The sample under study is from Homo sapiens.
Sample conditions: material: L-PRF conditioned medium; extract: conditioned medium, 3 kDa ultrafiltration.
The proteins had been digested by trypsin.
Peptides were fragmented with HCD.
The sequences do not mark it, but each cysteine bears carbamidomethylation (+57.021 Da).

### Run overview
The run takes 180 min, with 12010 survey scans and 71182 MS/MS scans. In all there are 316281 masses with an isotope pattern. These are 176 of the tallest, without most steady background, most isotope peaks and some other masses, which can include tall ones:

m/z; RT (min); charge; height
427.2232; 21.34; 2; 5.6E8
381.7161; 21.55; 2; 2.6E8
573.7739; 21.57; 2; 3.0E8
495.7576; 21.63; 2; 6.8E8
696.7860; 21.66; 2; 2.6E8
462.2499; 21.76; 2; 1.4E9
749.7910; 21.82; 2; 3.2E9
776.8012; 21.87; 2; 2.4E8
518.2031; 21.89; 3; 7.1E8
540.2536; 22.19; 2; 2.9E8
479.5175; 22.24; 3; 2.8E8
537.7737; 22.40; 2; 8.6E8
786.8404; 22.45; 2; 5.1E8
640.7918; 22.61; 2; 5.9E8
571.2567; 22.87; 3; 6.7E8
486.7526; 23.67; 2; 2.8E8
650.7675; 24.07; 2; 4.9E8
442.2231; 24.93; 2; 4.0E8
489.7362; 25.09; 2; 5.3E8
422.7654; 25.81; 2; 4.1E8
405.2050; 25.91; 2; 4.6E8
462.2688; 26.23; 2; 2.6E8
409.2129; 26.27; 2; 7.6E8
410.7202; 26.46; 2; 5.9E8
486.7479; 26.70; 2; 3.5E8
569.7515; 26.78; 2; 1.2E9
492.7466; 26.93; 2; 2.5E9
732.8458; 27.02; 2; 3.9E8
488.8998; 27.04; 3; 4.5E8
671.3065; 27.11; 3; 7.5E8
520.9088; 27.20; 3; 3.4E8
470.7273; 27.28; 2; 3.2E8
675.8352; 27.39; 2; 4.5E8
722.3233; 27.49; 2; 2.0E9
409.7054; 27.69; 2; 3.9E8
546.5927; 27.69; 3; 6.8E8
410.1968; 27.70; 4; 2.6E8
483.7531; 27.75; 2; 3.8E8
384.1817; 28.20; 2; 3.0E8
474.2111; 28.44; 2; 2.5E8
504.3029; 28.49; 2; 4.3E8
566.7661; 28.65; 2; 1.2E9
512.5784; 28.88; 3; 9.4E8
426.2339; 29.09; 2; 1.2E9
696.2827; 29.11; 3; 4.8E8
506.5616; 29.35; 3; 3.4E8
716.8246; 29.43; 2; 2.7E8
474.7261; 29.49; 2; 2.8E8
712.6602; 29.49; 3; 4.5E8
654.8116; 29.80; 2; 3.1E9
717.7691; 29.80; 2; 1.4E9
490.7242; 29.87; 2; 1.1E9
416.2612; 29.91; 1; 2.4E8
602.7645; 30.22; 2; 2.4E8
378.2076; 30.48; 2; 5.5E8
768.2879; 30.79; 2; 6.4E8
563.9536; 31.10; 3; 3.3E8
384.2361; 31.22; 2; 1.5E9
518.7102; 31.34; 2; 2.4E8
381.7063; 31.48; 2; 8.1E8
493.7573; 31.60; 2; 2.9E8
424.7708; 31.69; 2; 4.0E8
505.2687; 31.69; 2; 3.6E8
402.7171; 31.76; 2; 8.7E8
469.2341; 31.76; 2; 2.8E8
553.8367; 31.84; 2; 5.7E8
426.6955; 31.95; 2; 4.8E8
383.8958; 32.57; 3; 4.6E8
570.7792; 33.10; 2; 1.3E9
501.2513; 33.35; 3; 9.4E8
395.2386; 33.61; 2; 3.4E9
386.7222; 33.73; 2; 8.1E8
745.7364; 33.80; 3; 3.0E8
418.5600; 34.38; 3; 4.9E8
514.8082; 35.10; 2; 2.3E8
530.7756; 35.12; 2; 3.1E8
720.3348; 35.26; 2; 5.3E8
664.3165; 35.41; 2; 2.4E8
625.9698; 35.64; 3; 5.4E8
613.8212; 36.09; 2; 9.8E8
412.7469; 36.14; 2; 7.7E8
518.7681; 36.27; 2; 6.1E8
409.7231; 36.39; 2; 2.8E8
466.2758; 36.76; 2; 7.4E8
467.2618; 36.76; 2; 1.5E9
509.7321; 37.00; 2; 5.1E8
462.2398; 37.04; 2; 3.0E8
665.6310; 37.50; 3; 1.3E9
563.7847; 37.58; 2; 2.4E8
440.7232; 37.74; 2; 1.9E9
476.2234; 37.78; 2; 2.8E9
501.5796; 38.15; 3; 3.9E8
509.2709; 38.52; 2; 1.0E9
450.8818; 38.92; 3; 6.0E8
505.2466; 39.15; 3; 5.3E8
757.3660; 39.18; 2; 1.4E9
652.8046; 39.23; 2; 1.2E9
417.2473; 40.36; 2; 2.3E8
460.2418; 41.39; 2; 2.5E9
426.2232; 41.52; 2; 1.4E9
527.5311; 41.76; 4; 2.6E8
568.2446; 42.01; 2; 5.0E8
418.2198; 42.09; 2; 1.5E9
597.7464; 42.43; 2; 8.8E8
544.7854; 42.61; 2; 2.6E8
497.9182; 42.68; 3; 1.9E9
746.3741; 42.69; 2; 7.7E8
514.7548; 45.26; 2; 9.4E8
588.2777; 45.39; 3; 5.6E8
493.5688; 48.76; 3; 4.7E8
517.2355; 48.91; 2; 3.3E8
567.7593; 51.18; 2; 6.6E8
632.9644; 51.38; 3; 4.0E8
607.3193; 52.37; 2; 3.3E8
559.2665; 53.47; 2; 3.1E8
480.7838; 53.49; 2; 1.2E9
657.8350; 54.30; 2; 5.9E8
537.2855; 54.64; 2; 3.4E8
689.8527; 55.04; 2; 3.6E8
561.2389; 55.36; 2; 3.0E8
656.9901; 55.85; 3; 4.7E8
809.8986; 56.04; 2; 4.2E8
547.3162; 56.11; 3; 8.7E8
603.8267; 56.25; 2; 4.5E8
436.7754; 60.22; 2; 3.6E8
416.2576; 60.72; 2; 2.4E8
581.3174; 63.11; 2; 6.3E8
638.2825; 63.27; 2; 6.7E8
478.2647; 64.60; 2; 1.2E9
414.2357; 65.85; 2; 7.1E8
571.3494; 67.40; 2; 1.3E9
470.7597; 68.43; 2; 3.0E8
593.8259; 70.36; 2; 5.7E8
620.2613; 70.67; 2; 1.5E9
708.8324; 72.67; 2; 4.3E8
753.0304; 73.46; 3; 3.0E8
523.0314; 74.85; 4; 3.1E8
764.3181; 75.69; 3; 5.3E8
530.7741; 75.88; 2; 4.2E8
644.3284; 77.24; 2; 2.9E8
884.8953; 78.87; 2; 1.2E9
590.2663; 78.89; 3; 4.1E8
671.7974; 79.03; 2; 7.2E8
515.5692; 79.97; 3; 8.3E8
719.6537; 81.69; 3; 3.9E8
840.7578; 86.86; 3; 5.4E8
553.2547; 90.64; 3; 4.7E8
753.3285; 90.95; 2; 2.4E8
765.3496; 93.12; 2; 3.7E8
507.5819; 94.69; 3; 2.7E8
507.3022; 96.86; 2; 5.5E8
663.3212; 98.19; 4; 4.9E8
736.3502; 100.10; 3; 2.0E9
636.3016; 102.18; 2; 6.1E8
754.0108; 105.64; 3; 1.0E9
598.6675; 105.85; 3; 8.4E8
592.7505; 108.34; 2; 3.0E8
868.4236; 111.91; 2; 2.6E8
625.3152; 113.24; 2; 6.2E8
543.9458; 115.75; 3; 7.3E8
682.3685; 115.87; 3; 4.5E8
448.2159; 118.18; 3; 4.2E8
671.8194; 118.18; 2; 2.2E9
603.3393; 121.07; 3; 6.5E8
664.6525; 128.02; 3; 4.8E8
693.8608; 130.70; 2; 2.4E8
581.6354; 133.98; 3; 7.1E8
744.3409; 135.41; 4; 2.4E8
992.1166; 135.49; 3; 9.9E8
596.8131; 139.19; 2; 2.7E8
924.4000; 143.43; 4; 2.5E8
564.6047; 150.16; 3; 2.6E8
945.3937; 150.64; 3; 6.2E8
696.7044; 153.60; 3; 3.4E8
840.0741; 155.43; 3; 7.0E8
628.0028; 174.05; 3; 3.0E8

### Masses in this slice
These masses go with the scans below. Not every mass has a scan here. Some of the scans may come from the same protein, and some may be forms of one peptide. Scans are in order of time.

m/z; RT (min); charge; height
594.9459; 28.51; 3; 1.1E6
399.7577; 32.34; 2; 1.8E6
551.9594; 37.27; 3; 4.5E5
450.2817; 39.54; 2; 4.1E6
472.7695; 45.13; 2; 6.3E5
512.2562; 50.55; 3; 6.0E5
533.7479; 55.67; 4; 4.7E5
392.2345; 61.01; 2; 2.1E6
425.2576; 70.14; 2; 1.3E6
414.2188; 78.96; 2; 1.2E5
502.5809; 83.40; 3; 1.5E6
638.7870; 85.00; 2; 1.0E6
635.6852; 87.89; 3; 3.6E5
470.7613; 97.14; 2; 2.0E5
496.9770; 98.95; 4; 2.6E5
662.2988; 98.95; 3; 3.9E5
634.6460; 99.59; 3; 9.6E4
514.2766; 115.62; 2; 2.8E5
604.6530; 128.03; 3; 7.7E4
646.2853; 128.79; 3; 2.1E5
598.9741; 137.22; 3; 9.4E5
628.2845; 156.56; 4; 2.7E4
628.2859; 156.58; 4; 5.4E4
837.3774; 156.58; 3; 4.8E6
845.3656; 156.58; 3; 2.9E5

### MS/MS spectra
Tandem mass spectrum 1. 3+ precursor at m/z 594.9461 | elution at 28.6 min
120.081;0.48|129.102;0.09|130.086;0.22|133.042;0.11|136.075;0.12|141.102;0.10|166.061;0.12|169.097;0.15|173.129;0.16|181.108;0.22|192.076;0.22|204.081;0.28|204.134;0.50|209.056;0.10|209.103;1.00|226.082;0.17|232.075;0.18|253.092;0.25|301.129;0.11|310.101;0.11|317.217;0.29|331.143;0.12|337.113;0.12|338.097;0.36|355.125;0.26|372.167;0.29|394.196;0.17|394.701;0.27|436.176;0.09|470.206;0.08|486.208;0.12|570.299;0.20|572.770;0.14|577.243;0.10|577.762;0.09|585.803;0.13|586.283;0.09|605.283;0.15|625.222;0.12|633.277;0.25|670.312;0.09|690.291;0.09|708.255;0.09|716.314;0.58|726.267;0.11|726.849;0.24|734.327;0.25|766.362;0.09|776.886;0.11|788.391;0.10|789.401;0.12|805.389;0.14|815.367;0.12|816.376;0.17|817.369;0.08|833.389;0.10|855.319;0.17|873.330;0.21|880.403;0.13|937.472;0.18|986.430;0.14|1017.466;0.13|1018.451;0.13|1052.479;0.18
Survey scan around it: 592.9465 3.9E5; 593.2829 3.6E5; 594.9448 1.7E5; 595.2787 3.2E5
Rank 1: CAVLGQHHNYQNWR
Chance of being right: 0.90
Assigned peaks: {"y6": 880.403, "y8(2+)": 577.762, "y10(2+)": 670.312, "y11(2+)": 726.849, "b2": 232.075, "b3": 331.143, "b7": 766.362, "b9": 1017.466, "y9-NH3(2+)": 633.277, "a1": 133.042, "a2": 204.081, "immonium Y": 136.075}

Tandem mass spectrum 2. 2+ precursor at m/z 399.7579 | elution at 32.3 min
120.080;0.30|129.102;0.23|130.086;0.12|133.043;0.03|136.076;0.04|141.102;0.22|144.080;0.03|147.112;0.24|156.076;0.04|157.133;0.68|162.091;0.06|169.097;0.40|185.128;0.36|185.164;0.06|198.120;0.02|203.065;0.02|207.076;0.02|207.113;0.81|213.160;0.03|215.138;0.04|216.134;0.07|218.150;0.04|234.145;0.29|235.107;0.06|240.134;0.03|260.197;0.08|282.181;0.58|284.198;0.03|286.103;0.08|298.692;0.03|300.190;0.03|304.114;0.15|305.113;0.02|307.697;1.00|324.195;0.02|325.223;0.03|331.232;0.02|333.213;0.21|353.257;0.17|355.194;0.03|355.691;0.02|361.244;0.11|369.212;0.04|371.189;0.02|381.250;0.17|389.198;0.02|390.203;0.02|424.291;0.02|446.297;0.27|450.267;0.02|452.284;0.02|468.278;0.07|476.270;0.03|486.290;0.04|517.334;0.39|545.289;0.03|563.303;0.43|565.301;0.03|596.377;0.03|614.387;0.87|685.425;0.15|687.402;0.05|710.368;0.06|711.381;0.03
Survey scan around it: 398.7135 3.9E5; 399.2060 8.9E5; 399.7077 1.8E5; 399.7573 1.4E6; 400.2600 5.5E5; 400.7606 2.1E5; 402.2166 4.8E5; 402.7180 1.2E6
Rank 1: IAPALVSK
Chance of being right: 0.99
Assigned peaks: {"y1": 147.112, "y2": 234.145, "y3": 333.213, "y4": 446.297, "y5": 517.334, "y6": 614.387, "y6(2+)": 307.697, "y7": 685.425, "b2": 185.128, "b3": 282.181, "y1-H2O": 129.102, "y1-NH3": 130.086, "y2-H2O": 216.134, "y4-NH3(2+)": 215.138, "y6-H2O": 596.377, "y6-H2O(2+)": 298.692, "a2": 157.133, "internal AP-CO": 141.102, "internal AP": 169.097, "internal LV-CO": 185.164, "internal LV": 213.160, "internal APA": 240.134, "internal ALV": 284.198, "internal LVS": 300.190, "internal PALV": 381.250, "internal PALVS": 468.278}

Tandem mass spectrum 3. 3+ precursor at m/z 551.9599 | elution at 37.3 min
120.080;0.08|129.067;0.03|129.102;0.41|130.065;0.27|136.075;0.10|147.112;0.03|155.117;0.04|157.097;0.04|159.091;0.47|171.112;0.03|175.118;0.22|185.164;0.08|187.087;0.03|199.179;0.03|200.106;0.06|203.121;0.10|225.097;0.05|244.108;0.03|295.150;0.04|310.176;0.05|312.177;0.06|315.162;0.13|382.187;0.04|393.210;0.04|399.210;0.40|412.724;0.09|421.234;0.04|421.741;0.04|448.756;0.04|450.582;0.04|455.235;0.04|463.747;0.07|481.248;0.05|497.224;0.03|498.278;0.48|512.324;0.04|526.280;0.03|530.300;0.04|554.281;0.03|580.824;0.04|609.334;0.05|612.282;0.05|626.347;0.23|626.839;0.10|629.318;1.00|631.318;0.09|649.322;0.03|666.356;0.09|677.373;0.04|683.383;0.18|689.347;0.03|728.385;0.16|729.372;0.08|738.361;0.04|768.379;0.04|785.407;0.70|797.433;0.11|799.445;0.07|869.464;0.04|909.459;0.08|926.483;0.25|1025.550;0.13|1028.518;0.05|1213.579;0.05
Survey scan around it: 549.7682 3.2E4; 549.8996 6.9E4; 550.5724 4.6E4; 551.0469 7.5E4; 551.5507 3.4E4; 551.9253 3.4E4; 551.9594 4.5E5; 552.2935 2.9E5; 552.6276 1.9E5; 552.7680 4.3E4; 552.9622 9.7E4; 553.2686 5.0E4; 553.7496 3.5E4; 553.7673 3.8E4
Rank 1: KLAQANGWGVMVSHR
Chance of being right: 0.99
Assigned peaks: {"y1": 175.118, "y2": 312.177, "y3": 399.210, "y3(2+)": 200.106, "y4": 498.278, "y5": 629.318, "y5(2+)": 315.162, "y6": 728.385, "y7": 785.407, "y7(2+)": 393.210, "y9": 1028.518, "y11": 1213.579, "b7": 683.383, "b8": 869.464, "b9": 926.483, "b9(2+)": 463.747, "b10": 1025.550, "y2-NH3": 295.150, "y3-NH3": 382.187, "y4-NH3": 481.248, "y7-NH3": 768.379, "b6-NH3": 609.334, "b7-NH3": 666.356, "b9-NH3": 909.459, "b9-NH3(2+)": 455.235, "internal GV-CO": 129.102, "internal GV": 157.097, "internal SH": 225.097, "internal GW": 244.108, "immonium W": 159.091}

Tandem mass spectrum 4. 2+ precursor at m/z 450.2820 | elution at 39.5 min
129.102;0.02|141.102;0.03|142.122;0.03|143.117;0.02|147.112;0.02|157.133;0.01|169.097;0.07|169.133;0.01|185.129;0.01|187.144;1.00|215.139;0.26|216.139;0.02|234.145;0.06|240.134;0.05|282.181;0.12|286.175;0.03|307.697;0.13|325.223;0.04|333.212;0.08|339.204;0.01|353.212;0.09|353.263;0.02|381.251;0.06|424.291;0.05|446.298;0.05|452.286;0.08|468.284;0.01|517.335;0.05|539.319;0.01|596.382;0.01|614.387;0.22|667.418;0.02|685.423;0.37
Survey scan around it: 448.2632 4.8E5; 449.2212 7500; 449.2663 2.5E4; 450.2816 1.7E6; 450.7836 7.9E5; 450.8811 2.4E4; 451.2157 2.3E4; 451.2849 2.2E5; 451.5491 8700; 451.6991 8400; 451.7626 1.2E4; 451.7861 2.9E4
Relative to scan 2, this peptide measures about 101.05 Da heavier. Recurring here: scan 2's y1, y2, y3, y4, y5, y6, y6(2+) and y7. Moved by the same mass: scan 2's b2 to 286.175 (b3 here).
Rank 1: TIAPALVSK
Chance of being right: 0.99
Assigned peaks: {"y1": 147.112, "y2": 234.145, "y3": 333.212, "y4": 446.298, "y5": 517.335, "y6": 614.387, "y6(2+)": 307.697, "y7": 685.423, "b2": 215.139, "b3": 286.175, "y1-H2O": 129.102, "y6-H2O": 596.382, "y7-H2O": 667.418, "a2": 187.144, "internal AP-CO": 141.102, "internal IA-CO": 157.133, "internal AP": 169.097, "internal IA": 185.129, "internal APA": 240.134, "internal IAP": 282.181, "internal PALV": 381.251, "internal PALVS": 468.284}

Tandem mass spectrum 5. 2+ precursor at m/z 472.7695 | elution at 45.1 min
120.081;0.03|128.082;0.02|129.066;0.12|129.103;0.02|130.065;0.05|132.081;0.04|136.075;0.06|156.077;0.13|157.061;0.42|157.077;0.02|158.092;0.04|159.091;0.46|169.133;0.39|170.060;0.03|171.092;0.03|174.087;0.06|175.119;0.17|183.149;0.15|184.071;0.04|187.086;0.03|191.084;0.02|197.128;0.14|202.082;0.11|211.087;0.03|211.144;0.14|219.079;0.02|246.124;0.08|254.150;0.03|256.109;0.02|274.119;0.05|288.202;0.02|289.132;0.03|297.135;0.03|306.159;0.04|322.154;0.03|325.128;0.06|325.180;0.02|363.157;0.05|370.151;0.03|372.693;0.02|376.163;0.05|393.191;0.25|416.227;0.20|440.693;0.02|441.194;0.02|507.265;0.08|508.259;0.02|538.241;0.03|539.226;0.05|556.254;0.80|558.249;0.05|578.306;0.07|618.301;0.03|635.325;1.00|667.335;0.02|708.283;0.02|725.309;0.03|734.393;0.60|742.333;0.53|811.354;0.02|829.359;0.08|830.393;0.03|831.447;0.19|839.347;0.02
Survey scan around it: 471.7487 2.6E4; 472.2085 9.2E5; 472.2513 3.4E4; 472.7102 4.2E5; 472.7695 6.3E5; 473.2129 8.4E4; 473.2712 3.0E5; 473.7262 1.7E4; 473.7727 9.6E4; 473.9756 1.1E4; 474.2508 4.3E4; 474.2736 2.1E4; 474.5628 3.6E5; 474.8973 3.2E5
Rank 1: LPVGAANFR
Chance of being right: 0.99
Assigned peaks: {"y1": 175.119, "y4": 507.265, "y5": 578.306, "y6": 635.325, "y7": 734.393, "y8": 831.447, "y8(2+)": 416.227, "b2": 211.144, "y1-NH3": 158.092, "y6-NH3": 618.301, "a2": 183.149, "internal PVG": 254.150, "immonium F": 120.081}

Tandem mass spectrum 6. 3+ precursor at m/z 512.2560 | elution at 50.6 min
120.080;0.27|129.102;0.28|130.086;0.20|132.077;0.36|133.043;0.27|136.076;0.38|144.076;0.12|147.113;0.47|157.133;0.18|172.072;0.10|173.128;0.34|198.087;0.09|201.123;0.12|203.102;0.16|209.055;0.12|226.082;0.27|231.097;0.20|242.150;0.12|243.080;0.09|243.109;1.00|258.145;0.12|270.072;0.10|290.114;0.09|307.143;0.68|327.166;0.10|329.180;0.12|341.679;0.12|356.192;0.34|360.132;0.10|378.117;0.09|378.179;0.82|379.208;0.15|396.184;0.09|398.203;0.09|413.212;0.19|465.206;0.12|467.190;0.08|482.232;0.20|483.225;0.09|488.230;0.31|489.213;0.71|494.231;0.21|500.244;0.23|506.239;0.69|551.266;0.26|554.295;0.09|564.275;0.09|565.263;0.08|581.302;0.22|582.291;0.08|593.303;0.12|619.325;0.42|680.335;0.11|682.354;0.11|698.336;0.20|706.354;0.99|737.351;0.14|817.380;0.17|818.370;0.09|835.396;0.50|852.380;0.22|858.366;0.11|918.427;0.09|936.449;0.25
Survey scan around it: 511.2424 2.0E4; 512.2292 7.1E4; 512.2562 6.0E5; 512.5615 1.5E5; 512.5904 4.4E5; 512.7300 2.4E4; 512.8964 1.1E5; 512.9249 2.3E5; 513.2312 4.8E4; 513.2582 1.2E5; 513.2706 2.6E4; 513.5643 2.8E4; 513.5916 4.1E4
Rank 1: NQIGSVTESIQACK
Chance of being right: 0.50
Alternative assignments: NQIGSVTESLQACK, probability 0.50
Assigned peaks, assuming the first: {"y1": 147.113, "y2": 307.143, "y3": 378.179, "y4": 506.239, "y5": 619.325, "y6": 706.354, "y7": 835.396, "y8": 936.449, "b2": 243.109, "b3": 356.192, "b4": 413.212, "b5": 500.244, "y1-H2O": 129.102, "y1-NH3": 130.086, "y2-NH3": 290.114, "y4-H2O": 488.230, "y4-NH3": 489.213, "y7-H2O": 817.380, "y7-NH3": 818.370, "y8-H2O": 918.427, "b2-NH3": 226.082, "b4-NH3": 396.184, "b5-H2O": 482.232, "b5-NH3": 483.225, "b6-H2O": 581.302, "b6-NH3": 582.291, "b7-H2O": 682.354, "internal VT-CO": 173.128, "internal VT": 201.123, "internal TE-CO": 203.102, "internal TE": 231.097, "internal QI": 242.150, "internal IGS": 258.145, "internal SIQ": 329.180, "internal QAC": 360.132, "immonium C(cam)": 133.043}

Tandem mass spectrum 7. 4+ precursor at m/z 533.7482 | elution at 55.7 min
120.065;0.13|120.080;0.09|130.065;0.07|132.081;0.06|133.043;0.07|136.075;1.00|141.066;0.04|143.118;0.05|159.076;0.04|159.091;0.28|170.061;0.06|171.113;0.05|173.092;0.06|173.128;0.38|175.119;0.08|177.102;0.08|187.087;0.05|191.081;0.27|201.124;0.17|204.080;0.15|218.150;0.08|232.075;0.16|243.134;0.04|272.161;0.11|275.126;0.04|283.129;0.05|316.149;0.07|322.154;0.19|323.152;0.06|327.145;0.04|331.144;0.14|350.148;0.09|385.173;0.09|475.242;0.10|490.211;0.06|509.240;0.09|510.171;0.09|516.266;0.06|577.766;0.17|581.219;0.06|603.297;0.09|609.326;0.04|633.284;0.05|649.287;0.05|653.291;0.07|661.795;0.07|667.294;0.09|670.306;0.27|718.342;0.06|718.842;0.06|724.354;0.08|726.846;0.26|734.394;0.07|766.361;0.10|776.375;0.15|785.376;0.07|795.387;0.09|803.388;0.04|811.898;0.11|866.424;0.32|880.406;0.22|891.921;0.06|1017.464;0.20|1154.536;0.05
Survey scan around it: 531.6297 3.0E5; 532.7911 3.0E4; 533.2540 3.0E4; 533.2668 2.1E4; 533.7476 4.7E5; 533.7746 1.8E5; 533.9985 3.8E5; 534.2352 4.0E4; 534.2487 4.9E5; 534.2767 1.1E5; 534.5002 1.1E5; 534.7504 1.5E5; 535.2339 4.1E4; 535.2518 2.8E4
Against scan 1, this peptide measures about 349.15 Da heavier. The peaks in common include scan 1's y6, y8(2+), y10(2+) and y11(2+). Shifted by that mass: scan 1's b2 to 581.219 (b4 here).
Rank 1: YWCAVLGQHHNYQNWR
Chance of being right: 0.99
Assigned peaks: {"y1": 175.119, "y3": 475.242, "y4": 603.297, "y5": 766.361, "y6": 880.406, "y7": 1017.464, "y7(2+)": 509.240, "y8": 1154.536, "y8(2+)": 577.766, "y10(2+)": 670.306, "y11(2+)": 726.846, "y12(2+)": 776.375, "y13(2+)": 811.898, "y14(2+)": 891.921, "b2": 350.148, "b4": 581.219, "b15(3+)": 653.291, "y9-NH3(2+)": 633.284, "y10-NH3(2+)": 661.795, "y11-NH3(2+)": 718.342, "y13-NH3(2+)": 803.388, "a2": 322.154, "internal AV-CO": 143.118, "internal AV": 171.113, "internal CA-CO": 204.080, "internal CA": 232.075, "internal HH": 275.126, "internal CAV": 331.144, "immonium C(cam)": 133.043, "immonium Y": 136.075, "immonium W": 159.091, "y11-NH3(2+) isotope": 718.842}

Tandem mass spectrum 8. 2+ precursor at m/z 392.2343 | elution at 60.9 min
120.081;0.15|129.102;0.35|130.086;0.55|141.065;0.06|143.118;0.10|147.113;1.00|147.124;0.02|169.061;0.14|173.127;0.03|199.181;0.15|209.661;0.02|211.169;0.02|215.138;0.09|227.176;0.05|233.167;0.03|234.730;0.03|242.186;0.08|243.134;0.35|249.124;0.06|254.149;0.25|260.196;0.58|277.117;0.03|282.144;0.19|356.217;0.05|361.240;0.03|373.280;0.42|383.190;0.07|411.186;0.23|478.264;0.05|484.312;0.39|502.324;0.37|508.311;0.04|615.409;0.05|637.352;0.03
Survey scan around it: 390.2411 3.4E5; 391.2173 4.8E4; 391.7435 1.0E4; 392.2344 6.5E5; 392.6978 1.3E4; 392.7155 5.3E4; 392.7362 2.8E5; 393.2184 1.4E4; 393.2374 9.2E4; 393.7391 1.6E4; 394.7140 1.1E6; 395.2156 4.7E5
Rank 1: [Glu->pyro-Glu]-EGLELLK
Chance of being right: 0.75
Assigned peaks: {"y1": 147.113, "y2": 260.196, "y3": 373.280, "y4": 502.324, "y5": 615.409, "b2": 169.061, "b3": 282.144, "b4": 411.186, "b6": 637.352, "y1-H2O": 129.102, "y1-NH3": 130.086, "y2-H2O": 242.186, "y4-H2O": 484.312, "a2": 141.065, "a3": 254.149, "a4": 383.190, "internal LL-CO": 199.181, "internal LE-CO": 215.138, "internal LL": 227.176, "internal LE": 243.134, "internal LEL": 356.217}

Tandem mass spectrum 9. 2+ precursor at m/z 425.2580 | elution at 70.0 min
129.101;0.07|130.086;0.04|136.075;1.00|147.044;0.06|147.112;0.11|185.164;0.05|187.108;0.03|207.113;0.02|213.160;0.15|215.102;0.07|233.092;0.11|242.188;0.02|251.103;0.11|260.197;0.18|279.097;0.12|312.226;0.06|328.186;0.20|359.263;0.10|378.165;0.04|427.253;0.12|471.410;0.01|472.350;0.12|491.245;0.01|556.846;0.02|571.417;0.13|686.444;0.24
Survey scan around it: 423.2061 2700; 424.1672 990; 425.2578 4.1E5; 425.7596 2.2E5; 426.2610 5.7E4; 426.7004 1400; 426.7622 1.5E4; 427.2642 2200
Rank 1: YDVLVLK
Chance of being right: 0.99
Assigned peaks: {"y1": 147.112, "y2": 260.197, "y3": 359.263, "y4": 472.350, "y5": 571.417, "y6": 686.444, "b2": 279.097, "b3": 378.165, "b4": 491.245, "y1-H2O": 129.101, "y1-NH3": 130.086, "y2-H2O": 242.188, "a2": 251.103, "internal VL-CO": 185.164, "internal DV-CO": 187.108, "internal VL": 213.160, "internal DV": 215.102, "internal VLV": 312.226, "internal DVL": 328.186, "internal DVLV": 427.253, "immonium Y": 136.075}

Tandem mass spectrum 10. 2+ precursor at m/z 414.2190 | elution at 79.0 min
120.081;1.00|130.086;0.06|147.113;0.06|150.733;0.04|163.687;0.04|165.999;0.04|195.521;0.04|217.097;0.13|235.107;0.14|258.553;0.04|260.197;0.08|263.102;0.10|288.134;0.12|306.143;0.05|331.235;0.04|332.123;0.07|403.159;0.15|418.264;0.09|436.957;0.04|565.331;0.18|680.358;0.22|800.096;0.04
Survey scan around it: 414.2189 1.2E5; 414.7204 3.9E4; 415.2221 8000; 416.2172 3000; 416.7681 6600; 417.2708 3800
Rank 1: FDFSALK
Chance of being right: 0.99
Assigned peaks: {"y1": 147.113, "y2": 260.197, "y3": 331.235, "y4": 418.264, "y5": 565.331, "y6": 680.358, "b2": 263.102, "y1-NH3": 130.086, "a2": 235.107, "internal FSA-H2O": 288.134, "internal FSA": 306.143, "immonium F": 120.081}

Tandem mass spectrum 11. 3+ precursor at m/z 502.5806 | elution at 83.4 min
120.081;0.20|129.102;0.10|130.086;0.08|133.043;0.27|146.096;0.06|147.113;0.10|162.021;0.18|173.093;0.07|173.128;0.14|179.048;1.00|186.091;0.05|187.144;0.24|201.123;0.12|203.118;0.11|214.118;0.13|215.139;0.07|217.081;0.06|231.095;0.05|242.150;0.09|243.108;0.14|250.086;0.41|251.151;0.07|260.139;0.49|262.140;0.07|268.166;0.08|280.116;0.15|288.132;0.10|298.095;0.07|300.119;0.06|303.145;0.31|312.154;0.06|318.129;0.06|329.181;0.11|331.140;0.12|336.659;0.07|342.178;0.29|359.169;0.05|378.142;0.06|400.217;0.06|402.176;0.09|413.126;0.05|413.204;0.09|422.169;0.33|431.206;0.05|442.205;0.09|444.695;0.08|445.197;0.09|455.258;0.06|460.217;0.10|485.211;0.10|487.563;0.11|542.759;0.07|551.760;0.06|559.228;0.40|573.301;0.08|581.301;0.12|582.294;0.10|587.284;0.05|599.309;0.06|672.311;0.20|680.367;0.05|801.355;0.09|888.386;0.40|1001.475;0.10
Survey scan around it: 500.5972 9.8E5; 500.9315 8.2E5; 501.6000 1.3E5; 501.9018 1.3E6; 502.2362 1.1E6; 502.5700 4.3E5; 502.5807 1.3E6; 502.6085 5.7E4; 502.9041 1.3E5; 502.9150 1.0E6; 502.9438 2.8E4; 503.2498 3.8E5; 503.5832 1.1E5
Rank 1: VNQIGSVTESIQAC
Chance of being right: 0.50
Alternative assignments: VNQIGSVTESLQAC, probability 0.50
Assigned peaks, assuming the first: {"y1": 179.048, "y2": 250.086, "y3": 378.142, "b2": 214.118, "b3": 342.178, "b4": 455.258, "b6": 599.309, "b6-H2O": 581.301, "b6-NH3": 582.294, "b7-H2O": 680.367, "internal TES-H2O": 300.119, "internal TES": 318.129, "internal SIQ": 329.181, "internal SIQA": 400.217, "immonium C(cam)": 133.043}

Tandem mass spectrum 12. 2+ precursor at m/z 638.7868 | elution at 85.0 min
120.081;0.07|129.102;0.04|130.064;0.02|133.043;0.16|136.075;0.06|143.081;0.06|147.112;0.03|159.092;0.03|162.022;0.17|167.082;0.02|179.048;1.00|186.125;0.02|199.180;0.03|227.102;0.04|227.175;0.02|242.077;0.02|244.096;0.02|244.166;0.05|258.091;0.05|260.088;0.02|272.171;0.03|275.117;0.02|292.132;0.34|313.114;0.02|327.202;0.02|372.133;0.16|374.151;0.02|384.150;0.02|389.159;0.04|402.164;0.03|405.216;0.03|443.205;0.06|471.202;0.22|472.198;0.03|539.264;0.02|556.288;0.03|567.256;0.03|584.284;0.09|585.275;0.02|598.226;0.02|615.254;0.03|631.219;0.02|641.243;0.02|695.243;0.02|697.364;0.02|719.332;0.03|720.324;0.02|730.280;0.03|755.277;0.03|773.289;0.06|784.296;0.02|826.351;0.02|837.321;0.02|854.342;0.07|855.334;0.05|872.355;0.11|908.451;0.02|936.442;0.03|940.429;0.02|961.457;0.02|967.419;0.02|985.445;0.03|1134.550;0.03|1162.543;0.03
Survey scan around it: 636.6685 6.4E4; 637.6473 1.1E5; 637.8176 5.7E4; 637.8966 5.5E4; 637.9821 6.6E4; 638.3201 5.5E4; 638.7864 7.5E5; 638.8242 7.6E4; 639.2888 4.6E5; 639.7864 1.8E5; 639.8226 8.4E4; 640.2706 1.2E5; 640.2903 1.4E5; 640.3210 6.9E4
Rank 1: AADGSPCNVLLC
Chance of being right: 0.99
Assigned peaks: {"y1": 179.048, "y2": 292.132, "y3": 405.216, "b2": 143.081, "b5": 402.164, "b8": 773.289, "b9": 872.355, "b10": 985.445, "b5-H2O": 384.150, "b8-H2O": 755.277, "b9-H2O": 854.342, "b9-NH3": 855.334, "b10-H2O": 967.419, "internal LL-CO": 199.180, "internal LL": 227.175, "internal DGS-H2O": 242.077, "internal PC": 258.091, "internal DGS": 260.088, "internal NVL": 327.202, "internal PCN": 372.133, "internal CNV": 374.151, "internal PCNV": 471.202, "internal PCNVL": 584.284, "immonium C(cam)": 133.043}

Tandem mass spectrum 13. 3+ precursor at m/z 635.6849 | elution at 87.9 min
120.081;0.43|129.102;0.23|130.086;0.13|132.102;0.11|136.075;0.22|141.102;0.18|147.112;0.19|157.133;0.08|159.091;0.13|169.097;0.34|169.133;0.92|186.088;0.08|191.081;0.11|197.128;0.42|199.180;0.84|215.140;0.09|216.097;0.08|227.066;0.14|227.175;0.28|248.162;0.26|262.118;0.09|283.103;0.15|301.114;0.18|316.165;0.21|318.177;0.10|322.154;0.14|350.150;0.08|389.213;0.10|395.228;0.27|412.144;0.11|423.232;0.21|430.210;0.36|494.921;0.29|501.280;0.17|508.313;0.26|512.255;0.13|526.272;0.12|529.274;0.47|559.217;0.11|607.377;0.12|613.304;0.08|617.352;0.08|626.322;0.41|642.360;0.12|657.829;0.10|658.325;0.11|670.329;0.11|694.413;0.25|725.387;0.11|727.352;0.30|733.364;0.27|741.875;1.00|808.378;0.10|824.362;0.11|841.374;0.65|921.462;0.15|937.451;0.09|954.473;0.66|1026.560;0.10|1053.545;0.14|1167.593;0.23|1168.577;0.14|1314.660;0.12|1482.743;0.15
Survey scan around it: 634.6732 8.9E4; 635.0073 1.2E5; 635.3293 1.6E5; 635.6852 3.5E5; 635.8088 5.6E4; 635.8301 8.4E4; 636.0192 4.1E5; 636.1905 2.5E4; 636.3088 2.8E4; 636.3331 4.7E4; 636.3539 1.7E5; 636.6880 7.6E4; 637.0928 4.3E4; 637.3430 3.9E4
Rank 1: ILPVPAFNVINGGSHAGNK
Chance of being right: 0.99
Assigned peaks: {"y1": 147.112, "y3": 318.177, "y4": 389.213, "y5": 526.272, "y6": 613.304, "y7": 670.329, "y8": 727.352, "y10": 954.473, "y11": 1053.545, "y12": 1167.593, "y13": 1314.660, "y13(2+)": 657.829, "y15": 1482.743, "y15(2+)": 741.875, "b2": 227.175, "y1-H2O": 129.102, "y1-NH3": 130.086, "y9-NH3": 824.362, "y10-NH3": 937.451, "y15-NH3(2+)": 733.364, "a2": 199.180, "internal PA-CO": 141.102, "internal PA": 169.097, "internal PV-CO": 169.133, "internal PV": 197.128, "internal FN": 262.118, "internal PAF": 316.165, "internal PAFN": 430.210, "internal PAFNV": 529.274, "internal PAFNVI": 642.360, "immonium F": 120.081, "y13(2+) isotope": 658.325}

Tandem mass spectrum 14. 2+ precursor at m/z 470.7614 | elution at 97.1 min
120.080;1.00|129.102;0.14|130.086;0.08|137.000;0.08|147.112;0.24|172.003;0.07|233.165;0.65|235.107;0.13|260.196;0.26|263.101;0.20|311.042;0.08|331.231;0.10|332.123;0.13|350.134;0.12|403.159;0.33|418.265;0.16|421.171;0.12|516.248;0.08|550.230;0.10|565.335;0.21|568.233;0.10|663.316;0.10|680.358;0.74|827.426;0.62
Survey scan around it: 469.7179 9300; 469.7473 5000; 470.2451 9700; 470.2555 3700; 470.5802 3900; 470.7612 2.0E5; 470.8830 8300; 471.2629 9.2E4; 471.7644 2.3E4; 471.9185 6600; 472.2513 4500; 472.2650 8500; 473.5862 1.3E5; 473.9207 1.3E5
Relative to scan 10, this peptide measures about 113.08 Da heavier. The peaks in common include scan 10's y1, y2, y3, y4, y5 and y6.
Rank 1: IFDFSALK
Chance of being right: 0.99
Assigned peaks: {"y1": 147.112, "y2": 260.196, "y3": 331.231, "y4": 418.265, "y5": 565.335, "y6": 680.358, "y7": 827.426, "y1-H2O": 129.102, "y1-NH3": 130.086, "b6-H2O": 663.316, "a2": 233.165, "internal FS": 235.107, "internal FD": 263.101, "internal DFS-H2O": 332.123, "internal DFS": 350.134, "internal DFSA": 421.171, "immonium F": 120.080}

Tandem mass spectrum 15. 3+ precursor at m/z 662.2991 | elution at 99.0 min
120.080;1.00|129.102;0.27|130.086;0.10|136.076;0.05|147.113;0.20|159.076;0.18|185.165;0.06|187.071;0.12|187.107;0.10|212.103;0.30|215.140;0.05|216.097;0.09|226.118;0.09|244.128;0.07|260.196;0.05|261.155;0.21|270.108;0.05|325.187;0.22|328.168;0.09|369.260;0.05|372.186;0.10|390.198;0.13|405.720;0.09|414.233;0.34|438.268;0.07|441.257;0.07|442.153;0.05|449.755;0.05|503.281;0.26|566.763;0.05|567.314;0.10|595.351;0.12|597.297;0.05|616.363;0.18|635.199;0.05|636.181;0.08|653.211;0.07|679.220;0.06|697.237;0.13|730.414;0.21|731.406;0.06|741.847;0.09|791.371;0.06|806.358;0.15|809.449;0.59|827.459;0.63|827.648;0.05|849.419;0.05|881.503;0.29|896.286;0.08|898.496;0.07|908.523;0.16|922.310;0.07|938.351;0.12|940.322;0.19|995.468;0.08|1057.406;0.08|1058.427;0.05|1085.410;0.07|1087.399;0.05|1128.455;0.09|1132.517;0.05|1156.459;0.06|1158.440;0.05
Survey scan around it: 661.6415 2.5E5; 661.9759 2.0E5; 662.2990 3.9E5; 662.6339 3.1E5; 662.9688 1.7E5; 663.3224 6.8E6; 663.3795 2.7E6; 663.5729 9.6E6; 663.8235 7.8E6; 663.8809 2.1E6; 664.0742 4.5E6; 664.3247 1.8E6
Rank 1: DATNVGDEGGFAPNILENK with an aluminium ion in place of three protons (+23.958 Da); the site is not settled
Chance of being right: 0.90
Assigned peaks: {"y1": 147.113, "y2": 261.155, "y3": 390.198, "y4": 503.281, "y5": 616.363, "y6": 730.414, "y7": 827.459, "y7(2+)": 414.233, "y8": 898.496, "y8(2+)": 449.755, "b2": 187.071, "b7": 697.237, "b10": 940.322, "b11": 1087.399, "b12": 1158.440, "y1-H2O": 129.102, "y1-NH3": 130.086, "y2-NH3": 244.128, "y3-H2O": 372.186, "y7-H2O": 809.449, "y7-NH3(2+)": 405.720, "b3-H2O": 270.108, "b7-H2O": 679.220, "b10-H2O": 922.310, "a2": 159.076, "internal PN": 212.103, "internal TN": 216.097, "internal PNI": 325.187, "internal PNIL": 438.268, "internal PNILE": 567.314, "immonium F": 120.080}

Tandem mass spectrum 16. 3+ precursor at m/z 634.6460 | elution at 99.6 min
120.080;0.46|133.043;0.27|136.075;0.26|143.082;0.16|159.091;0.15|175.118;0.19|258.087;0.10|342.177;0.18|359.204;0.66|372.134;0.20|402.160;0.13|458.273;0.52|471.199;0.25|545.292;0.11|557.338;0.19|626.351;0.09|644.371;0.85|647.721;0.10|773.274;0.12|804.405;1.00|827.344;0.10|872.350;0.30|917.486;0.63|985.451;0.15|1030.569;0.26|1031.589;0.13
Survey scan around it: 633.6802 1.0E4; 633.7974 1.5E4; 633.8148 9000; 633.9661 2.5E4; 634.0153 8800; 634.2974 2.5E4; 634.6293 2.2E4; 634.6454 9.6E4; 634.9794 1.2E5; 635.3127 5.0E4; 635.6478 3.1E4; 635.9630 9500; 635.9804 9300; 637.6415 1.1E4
Relative to scan 12, the neutral mass is about 625.36 Da heavier. The peaks in common include that scan's b2, b5, b8, b9 and b10. Moved by the same mass: scan 12's y1 to 804.405 (y7 here), y2 to 917.486 (y8 here), y3 to 1030.569 (y9 here).
Rank 1: AADGSPCNVLLCSVVPSR
Chance of being right: 0.99
Assigned peaks: {"y1": 175.118, "y3": 359.204, "y4": 458.273, "y5": 557.338, "y6": 644.371, "y7": 804.405, "y8": 917.486, "y9": 1030.569, "b2": 143.082, "b5": 402.160, "b8": 773.274, "b9": 872.350, "b10": 985.451, "y3-NH3": 342.177, "y6-H2O": 626.351, "internal PCN": 372.134, "internal PCNV": 471.199, "immonium C(cam)": 133.043}

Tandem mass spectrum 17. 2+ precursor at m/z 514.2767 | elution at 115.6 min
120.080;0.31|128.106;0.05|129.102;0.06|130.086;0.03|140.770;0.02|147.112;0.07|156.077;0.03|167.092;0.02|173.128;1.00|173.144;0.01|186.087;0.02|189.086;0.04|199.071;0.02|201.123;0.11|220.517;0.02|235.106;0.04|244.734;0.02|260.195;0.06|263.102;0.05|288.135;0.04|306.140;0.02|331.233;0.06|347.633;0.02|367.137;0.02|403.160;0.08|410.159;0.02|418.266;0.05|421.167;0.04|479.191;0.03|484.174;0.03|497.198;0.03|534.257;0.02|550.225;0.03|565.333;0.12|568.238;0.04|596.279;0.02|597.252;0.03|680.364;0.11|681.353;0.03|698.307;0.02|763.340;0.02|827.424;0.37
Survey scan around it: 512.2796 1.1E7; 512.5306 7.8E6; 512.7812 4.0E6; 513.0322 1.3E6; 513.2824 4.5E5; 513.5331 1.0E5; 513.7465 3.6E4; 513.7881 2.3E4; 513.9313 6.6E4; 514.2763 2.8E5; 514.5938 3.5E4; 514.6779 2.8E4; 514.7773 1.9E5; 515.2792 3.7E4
Compared with scan 14, the neutral mass is about 87.03 Da heavier. Shared peaks include scan 14's y1, y2, y3, y4, y5, y6 and y7.
Rank 1: SIFDFSALK
Chance of being right: 0.99
Assigned peaks: {"y1": 147.112, "y2": 260.195, "y3": 331.233, "y4": 418.266, "y5": 565.333, "y6": 680.364, "y7": 827.424, "b2": 201.123, "y1-H2O": 129.102, "y1-NH3": 130.086, "a2": 173.128, "internal FS": 235.106, "internal FD": 263.102, "internal DFSA": 421.167, "internal FDFS": 497.198, "immonium F": 120.080}

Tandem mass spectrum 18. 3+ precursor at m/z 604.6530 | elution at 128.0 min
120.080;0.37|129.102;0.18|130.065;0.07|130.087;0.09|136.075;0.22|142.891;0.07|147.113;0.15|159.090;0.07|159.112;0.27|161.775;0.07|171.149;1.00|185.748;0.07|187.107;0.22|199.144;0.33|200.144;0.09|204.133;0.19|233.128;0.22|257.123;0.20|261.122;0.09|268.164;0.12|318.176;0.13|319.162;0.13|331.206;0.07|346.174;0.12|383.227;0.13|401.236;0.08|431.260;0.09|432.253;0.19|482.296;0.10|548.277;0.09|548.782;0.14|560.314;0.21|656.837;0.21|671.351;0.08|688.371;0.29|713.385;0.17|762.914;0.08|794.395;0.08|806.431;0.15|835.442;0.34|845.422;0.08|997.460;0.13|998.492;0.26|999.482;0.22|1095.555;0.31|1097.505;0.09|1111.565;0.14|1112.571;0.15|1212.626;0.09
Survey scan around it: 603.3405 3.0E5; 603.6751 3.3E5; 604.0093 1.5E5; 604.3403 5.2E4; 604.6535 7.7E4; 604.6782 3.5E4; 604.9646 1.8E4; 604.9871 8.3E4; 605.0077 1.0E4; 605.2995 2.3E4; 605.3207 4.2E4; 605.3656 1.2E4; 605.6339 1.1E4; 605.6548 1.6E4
Rank 1: AANIFSIPYFQQTGVR
Chance of being right: 0.99
Assigned peaks: {"y3": 331.206, "y4": 432.253, "y5": 560.314, "y6": 688.371, "y7": 835.442, "y8": 998.492, "y9": 1095.555, "y9(2+)": 548.277, "b3": 257.123, "y6-NH3": 671.351, "immonium F": 120.080, "immonium Y": 136.075}

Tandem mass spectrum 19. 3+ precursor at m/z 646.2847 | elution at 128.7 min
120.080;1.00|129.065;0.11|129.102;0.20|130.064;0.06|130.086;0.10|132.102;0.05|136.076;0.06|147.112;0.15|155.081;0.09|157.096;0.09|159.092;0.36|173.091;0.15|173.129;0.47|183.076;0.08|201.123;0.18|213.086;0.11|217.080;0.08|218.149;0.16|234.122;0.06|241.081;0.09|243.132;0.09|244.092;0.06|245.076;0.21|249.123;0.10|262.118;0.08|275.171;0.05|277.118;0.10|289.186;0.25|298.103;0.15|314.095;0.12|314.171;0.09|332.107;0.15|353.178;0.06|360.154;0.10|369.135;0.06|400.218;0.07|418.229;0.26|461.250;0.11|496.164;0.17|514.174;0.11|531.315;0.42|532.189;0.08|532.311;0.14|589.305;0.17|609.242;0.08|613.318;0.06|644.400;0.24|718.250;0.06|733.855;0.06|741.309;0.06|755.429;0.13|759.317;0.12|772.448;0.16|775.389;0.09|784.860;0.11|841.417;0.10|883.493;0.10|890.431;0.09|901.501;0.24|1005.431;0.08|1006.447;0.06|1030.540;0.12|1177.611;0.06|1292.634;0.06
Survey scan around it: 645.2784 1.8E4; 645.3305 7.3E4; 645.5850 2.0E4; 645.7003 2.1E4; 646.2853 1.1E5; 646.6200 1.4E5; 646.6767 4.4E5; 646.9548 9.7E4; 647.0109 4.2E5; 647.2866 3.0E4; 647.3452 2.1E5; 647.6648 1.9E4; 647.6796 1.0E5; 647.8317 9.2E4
Rank 1: SIEDPFDQDDWGAWQK
Chance of being right: 0.95
Assigned peaks: {"y1": 147.112, "y2": 275.171, "y3": 461.250, "y5": 589.305, "y6": 775.389, "y8": 1005.431, "b2": 201.123, "y1-H2O": 129.102, "y1-NH3": 130.086, "a2": 173.129, "internal DPF": 360.154, "immonium F": 120.080, "immonium W": 159.092}

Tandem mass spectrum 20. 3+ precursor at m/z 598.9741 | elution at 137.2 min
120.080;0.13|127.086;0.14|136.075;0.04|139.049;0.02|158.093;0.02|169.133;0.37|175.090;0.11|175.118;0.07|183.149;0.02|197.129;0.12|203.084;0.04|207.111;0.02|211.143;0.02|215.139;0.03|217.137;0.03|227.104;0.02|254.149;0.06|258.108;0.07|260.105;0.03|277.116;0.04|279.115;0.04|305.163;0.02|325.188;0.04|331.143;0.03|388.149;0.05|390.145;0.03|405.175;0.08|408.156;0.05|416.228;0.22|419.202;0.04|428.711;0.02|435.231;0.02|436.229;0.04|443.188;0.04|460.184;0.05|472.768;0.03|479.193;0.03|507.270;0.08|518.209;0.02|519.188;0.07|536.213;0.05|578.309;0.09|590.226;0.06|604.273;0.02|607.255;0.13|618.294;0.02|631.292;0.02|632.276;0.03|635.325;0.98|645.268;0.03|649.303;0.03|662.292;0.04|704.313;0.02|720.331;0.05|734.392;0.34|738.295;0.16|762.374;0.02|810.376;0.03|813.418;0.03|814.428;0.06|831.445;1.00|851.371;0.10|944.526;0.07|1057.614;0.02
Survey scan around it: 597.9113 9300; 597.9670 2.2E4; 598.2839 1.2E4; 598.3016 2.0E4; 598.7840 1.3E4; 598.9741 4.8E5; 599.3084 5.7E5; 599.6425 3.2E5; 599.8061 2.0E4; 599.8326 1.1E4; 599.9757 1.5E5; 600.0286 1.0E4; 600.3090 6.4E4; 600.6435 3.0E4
Against scan 5, this peptide measures about 850.38 Da heavier. Recurring here: scan 5's y1, y4, y5, y6, y7, y8 and y8(2+).
Rank 1: AMQEFMILPVGAANFR
Chance of being right: 0.99
Assigned peaks: {"y1": 175.118, "y3": 436.229, "y4": 507.270, "y5": 578.309, "y6": 635.325, "y7": 734.392, "y8": 831.445, "y8(2+)": 416.228, "y9": 944.526, "y9(2+)": 472.768, "y10": 1057.614, "b2": 203.084, "b3": 331.143, "b4": 460.184, "b5": 607.255, "b6": 738.295, "b7": 851.371, "y1-NH3": 158.093, "y2-NH3": 305.163, "y3-NH3": 419.202, "y6-NH3": 618.294, "y8-NH3": 814.428, "b5-NH3": 590.226, "a2": 175.090, "internal PV-CO": 169.133, "internal LP-CO": 183.149, "internal PV": 197.129, "internal LP": 211.143, "internal PVG": 254.149, "internal QE": 258.108, "internal MQ": 260.105, "internal EF": 277.116, "internal FM": 279.115, "internal PVGA": 325.188, "internal EFM-H2O": 390.145, "internal QEF": 405.175, "internal EFM": 408.156, "internal MQEF": 536.213, "immonium F": 120.080}

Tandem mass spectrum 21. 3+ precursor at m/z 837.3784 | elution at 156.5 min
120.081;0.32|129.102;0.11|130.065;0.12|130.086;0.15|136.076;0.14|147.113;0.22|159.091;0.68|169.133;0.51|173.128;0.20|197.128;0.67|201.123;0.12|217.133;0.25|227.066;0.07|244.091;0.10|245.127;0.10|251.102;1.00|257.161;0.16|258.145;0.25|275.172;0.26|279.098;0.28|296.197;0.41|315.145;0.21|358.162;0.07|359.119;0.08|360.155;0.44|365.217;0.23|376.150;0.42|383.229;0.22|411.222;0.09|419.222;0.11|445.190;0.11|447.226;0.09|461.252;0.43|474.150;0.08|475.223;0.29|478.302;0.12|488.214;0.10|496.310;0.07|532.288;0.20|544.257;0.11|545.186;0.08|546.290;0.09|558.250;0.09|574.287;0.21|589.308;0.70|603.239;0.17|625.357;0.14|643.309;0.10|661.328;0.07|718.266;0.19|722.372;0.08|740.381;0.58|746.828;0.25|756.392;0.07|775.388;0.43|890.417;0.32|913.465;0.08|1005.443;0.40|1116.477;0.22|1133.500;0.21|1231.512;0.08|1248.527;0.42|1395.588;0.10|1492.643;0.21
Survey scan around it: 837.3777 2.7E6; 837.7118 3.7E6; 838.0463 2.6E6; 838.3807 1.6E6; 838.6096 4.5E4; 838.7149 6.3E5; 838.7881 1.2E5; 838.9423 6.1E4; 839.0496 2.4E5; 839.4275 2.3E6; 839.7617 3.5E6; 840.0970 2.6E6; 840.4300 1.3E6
Against scan 19, this peptide measures about 573.28 Da heavier. Recurring here: scan 19's y1, y2, y3, y5, y6 and y8.
Rank 1: DYPVVSIEDPFDQDDWGAWQK
Chance of being right: 0.99
Assigned peaks: {"y1": 147.113, "y2": 275.172, "y3": 461.252, "y4": 532.288, "y5": 589.308, "y6": 775.388, "y7": 890.417, "y8": 1005.443, "y9": 1133.500, "y10": 1248.527, "y11": 1395.588, "y12": 1492.643, "y12(2+)": 746.828, "b2": 279.098, "b3": 376.150, "b4": 475.223, "b5": 574.287, "y1-H2O": 129.102, "y1-NH3": 130.086, "y2-H2O": 257.161, "y2-NH3": 258.145, "y9-NH3": 1116.477, "y9-H2O(2+)": 558.250, "b6-H2O": 643.309, "b7-H2O": 756.392, "a2": 251.102, "a4": 447.226, "a5": 546.290, "internal PV-CO": 169.133, "internal SI-CO": 173.128, "internal PV": 197.128, "internal SI": 201.123, "internal PF-CO": 217.133, "internal DQ": 244.091, "internal PF": 245.127, "internal PVV": 296.197, "internal WQ": 315.145, "internal IED": 358.162, "internal DQD": 359.119, "internal DPF": 360.155, "internal PVVS": 383.229, "internal SIED": 445.190, "internal DQDD": 474.150, "internal PFDQ": 488.214, "internal PVVSI": 496.310, "internal PFDQD": 603.239, "internal PVVSIE": 625.357, "internal PFDQDD": 718.266, "immonium F": 120.081, "immonium Y": 136.076, "immonium W": 159.091}

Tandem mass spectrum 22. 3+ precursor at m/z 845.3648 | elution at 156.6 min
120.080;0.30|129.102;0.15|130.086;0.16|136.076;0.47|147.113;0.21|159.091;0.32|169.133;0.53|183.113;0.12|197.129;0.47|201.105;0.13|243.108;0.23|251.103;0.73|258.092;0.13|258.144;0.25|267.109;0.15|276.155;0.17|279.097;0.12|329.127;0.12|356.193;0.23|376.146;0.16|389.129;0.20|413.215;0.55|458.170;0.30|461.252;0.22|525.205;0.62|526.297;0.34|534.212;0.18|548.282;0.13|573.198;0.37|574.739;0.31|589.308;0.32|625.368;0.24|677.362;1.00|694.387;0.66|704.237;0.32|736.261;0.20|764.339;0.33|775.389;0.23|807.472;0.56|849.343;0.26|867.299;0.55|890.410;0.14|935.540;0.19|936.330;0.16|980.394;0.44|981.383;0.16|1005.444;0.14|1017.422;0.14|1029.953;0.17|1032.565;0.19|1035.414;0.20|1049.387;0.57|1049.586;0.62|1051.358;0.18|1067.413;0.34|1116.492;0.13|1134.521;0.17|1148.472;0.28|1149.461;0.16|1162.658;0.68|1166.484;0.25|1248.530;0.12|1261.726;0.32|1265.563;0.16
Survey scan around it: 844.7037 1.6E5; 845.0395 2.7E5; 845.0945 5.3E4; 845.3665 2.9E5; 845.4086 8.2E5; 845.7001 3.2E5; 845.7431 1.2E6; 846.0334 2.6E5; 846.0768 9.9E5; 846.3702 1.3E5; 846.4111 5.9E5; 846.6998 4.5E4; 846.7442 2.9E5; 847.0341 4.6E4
Rank 1: DYPVVSIEDPFDQDDWGAWQK plus an aluminium ion in place of three protons (+23.958 Da), site not determined
Chance of being right: 0.40
Assigned peaks: {"y1": 147.113, "y3": 461.252, "y5": 589.308, "y6": 775.389, "y7": 890.410, "y8": 1005.444, "y10": 1248.530, "b2": 279.097, "b3": 376.146, "y1-H2O": 129.102, "y1-NH3": 130.086, "y2-NH3": 258.144, "y9-NH3": 1116.492, "a2": 251.103, "immonium F": 120.080, "immonium Y": 136.076, "immonium W": 159.091}

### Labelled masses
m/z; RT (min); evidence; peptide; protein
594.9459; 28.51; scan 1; CAVLGQHHNYQNWR; LY6G6F
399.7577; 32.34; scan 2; IAPALVSK; ENO1
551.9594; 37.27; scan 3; KLAQANGWGVMVSHR; ENO1
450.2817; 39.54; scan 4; TIAPALVSK; ENO1
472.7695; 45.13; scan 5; LPVGAANFR; ENO1
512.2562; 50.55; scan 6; NQIGSVTESIQACK (I or L uncertain); ENO1 (or a close relative)
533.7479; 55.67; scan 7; YWCAVLGQHHNYQNWR; LY6G6F
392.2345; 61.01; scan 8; [Glu->pyro-Glu]-EGLELLK (uncertain); ENO1 (or a close relative), if the peptide is right
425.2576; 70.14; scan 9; YDVLVLK; LY6G6F
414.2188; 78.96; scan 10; FDFSALK; PGM1
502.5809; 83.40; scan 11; VNQIGSVTESIQAC (I or L uncertain); ENO1 (or a close relative)
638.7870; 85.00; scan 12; AADGSPCNVLLC; LY6G6F
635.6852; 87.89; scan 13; ILPVPAFNVINGGSHAGNK; ENO1 (or a close relative)
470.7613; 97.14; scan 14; IFDFSALK; PGM1
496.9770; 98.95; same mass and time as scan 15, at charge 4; DATNVGDEGGFAPNILENK with an aluminium ion in place of three protons (+23.958 Da); the site is not settled; ENO1
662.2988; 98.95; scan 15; DATNVGDEGGFAPNILENK and an aluminium ion in place of three protons (+23.958 Da), position not fixed by the fragments; ENO1
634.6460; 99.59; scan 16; AADGSPCNVLLCSVVPSR; LY6G6F
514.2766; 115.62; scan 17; SIFDFSALK; PGM1
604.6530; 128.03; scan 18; AANIFSIPYFQQTGVR; PGM1
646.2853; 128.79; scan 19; SIEDPFDQDDWGAWQK; ENO1
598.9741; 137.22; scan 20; AMQEFMILPVGAANFR; ENO1
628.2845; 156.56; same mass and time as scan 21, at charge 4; DYPVVSIEDPFDQDDWGAWQK; ENO1
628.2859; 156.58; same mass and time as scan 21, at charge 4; DYPVVSIEDPFDQDDWGAWQK; ENO1
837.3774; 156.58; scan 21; DYPVVSIEDPFDQDDWGAWQK; ENO1
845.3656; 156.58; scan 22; DYPVVSIEDPFDQDDWGAWQK plus an aluminium ion in place of three protons (+23.958 Da), site not determined (only a guess); ENO1, if the peptide is right

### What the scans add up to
- Scans 1, 7, 9, 12 and 16: 5 peptides of Lymphocyte antigen 6 complex locus protein G6f (LY6G6F, Q5SQ64). These scans cover residues 104-119, 121-127 and 135-152 of its 297 residues.
- Scans 2, 3, 4, 5, 6, 11, 13, 15, 19, 20 and 21: 11 peptides of Alpha-enolase (ENO1, P06733). These scans cover residues 72-80, 144-162, 164-179, 203-221, 286-306 and 344-372 of its 434 residues. 3 of the peptides could also come from a close relative. Scans 8 and 22 may belong here too.
- Scans 10, 14, 17 and 18: 4 peptides of Phosphoglucomutase-1 (PGM1, P36871). These scans cover residues 201-209 and 314-329 of its 562 residues.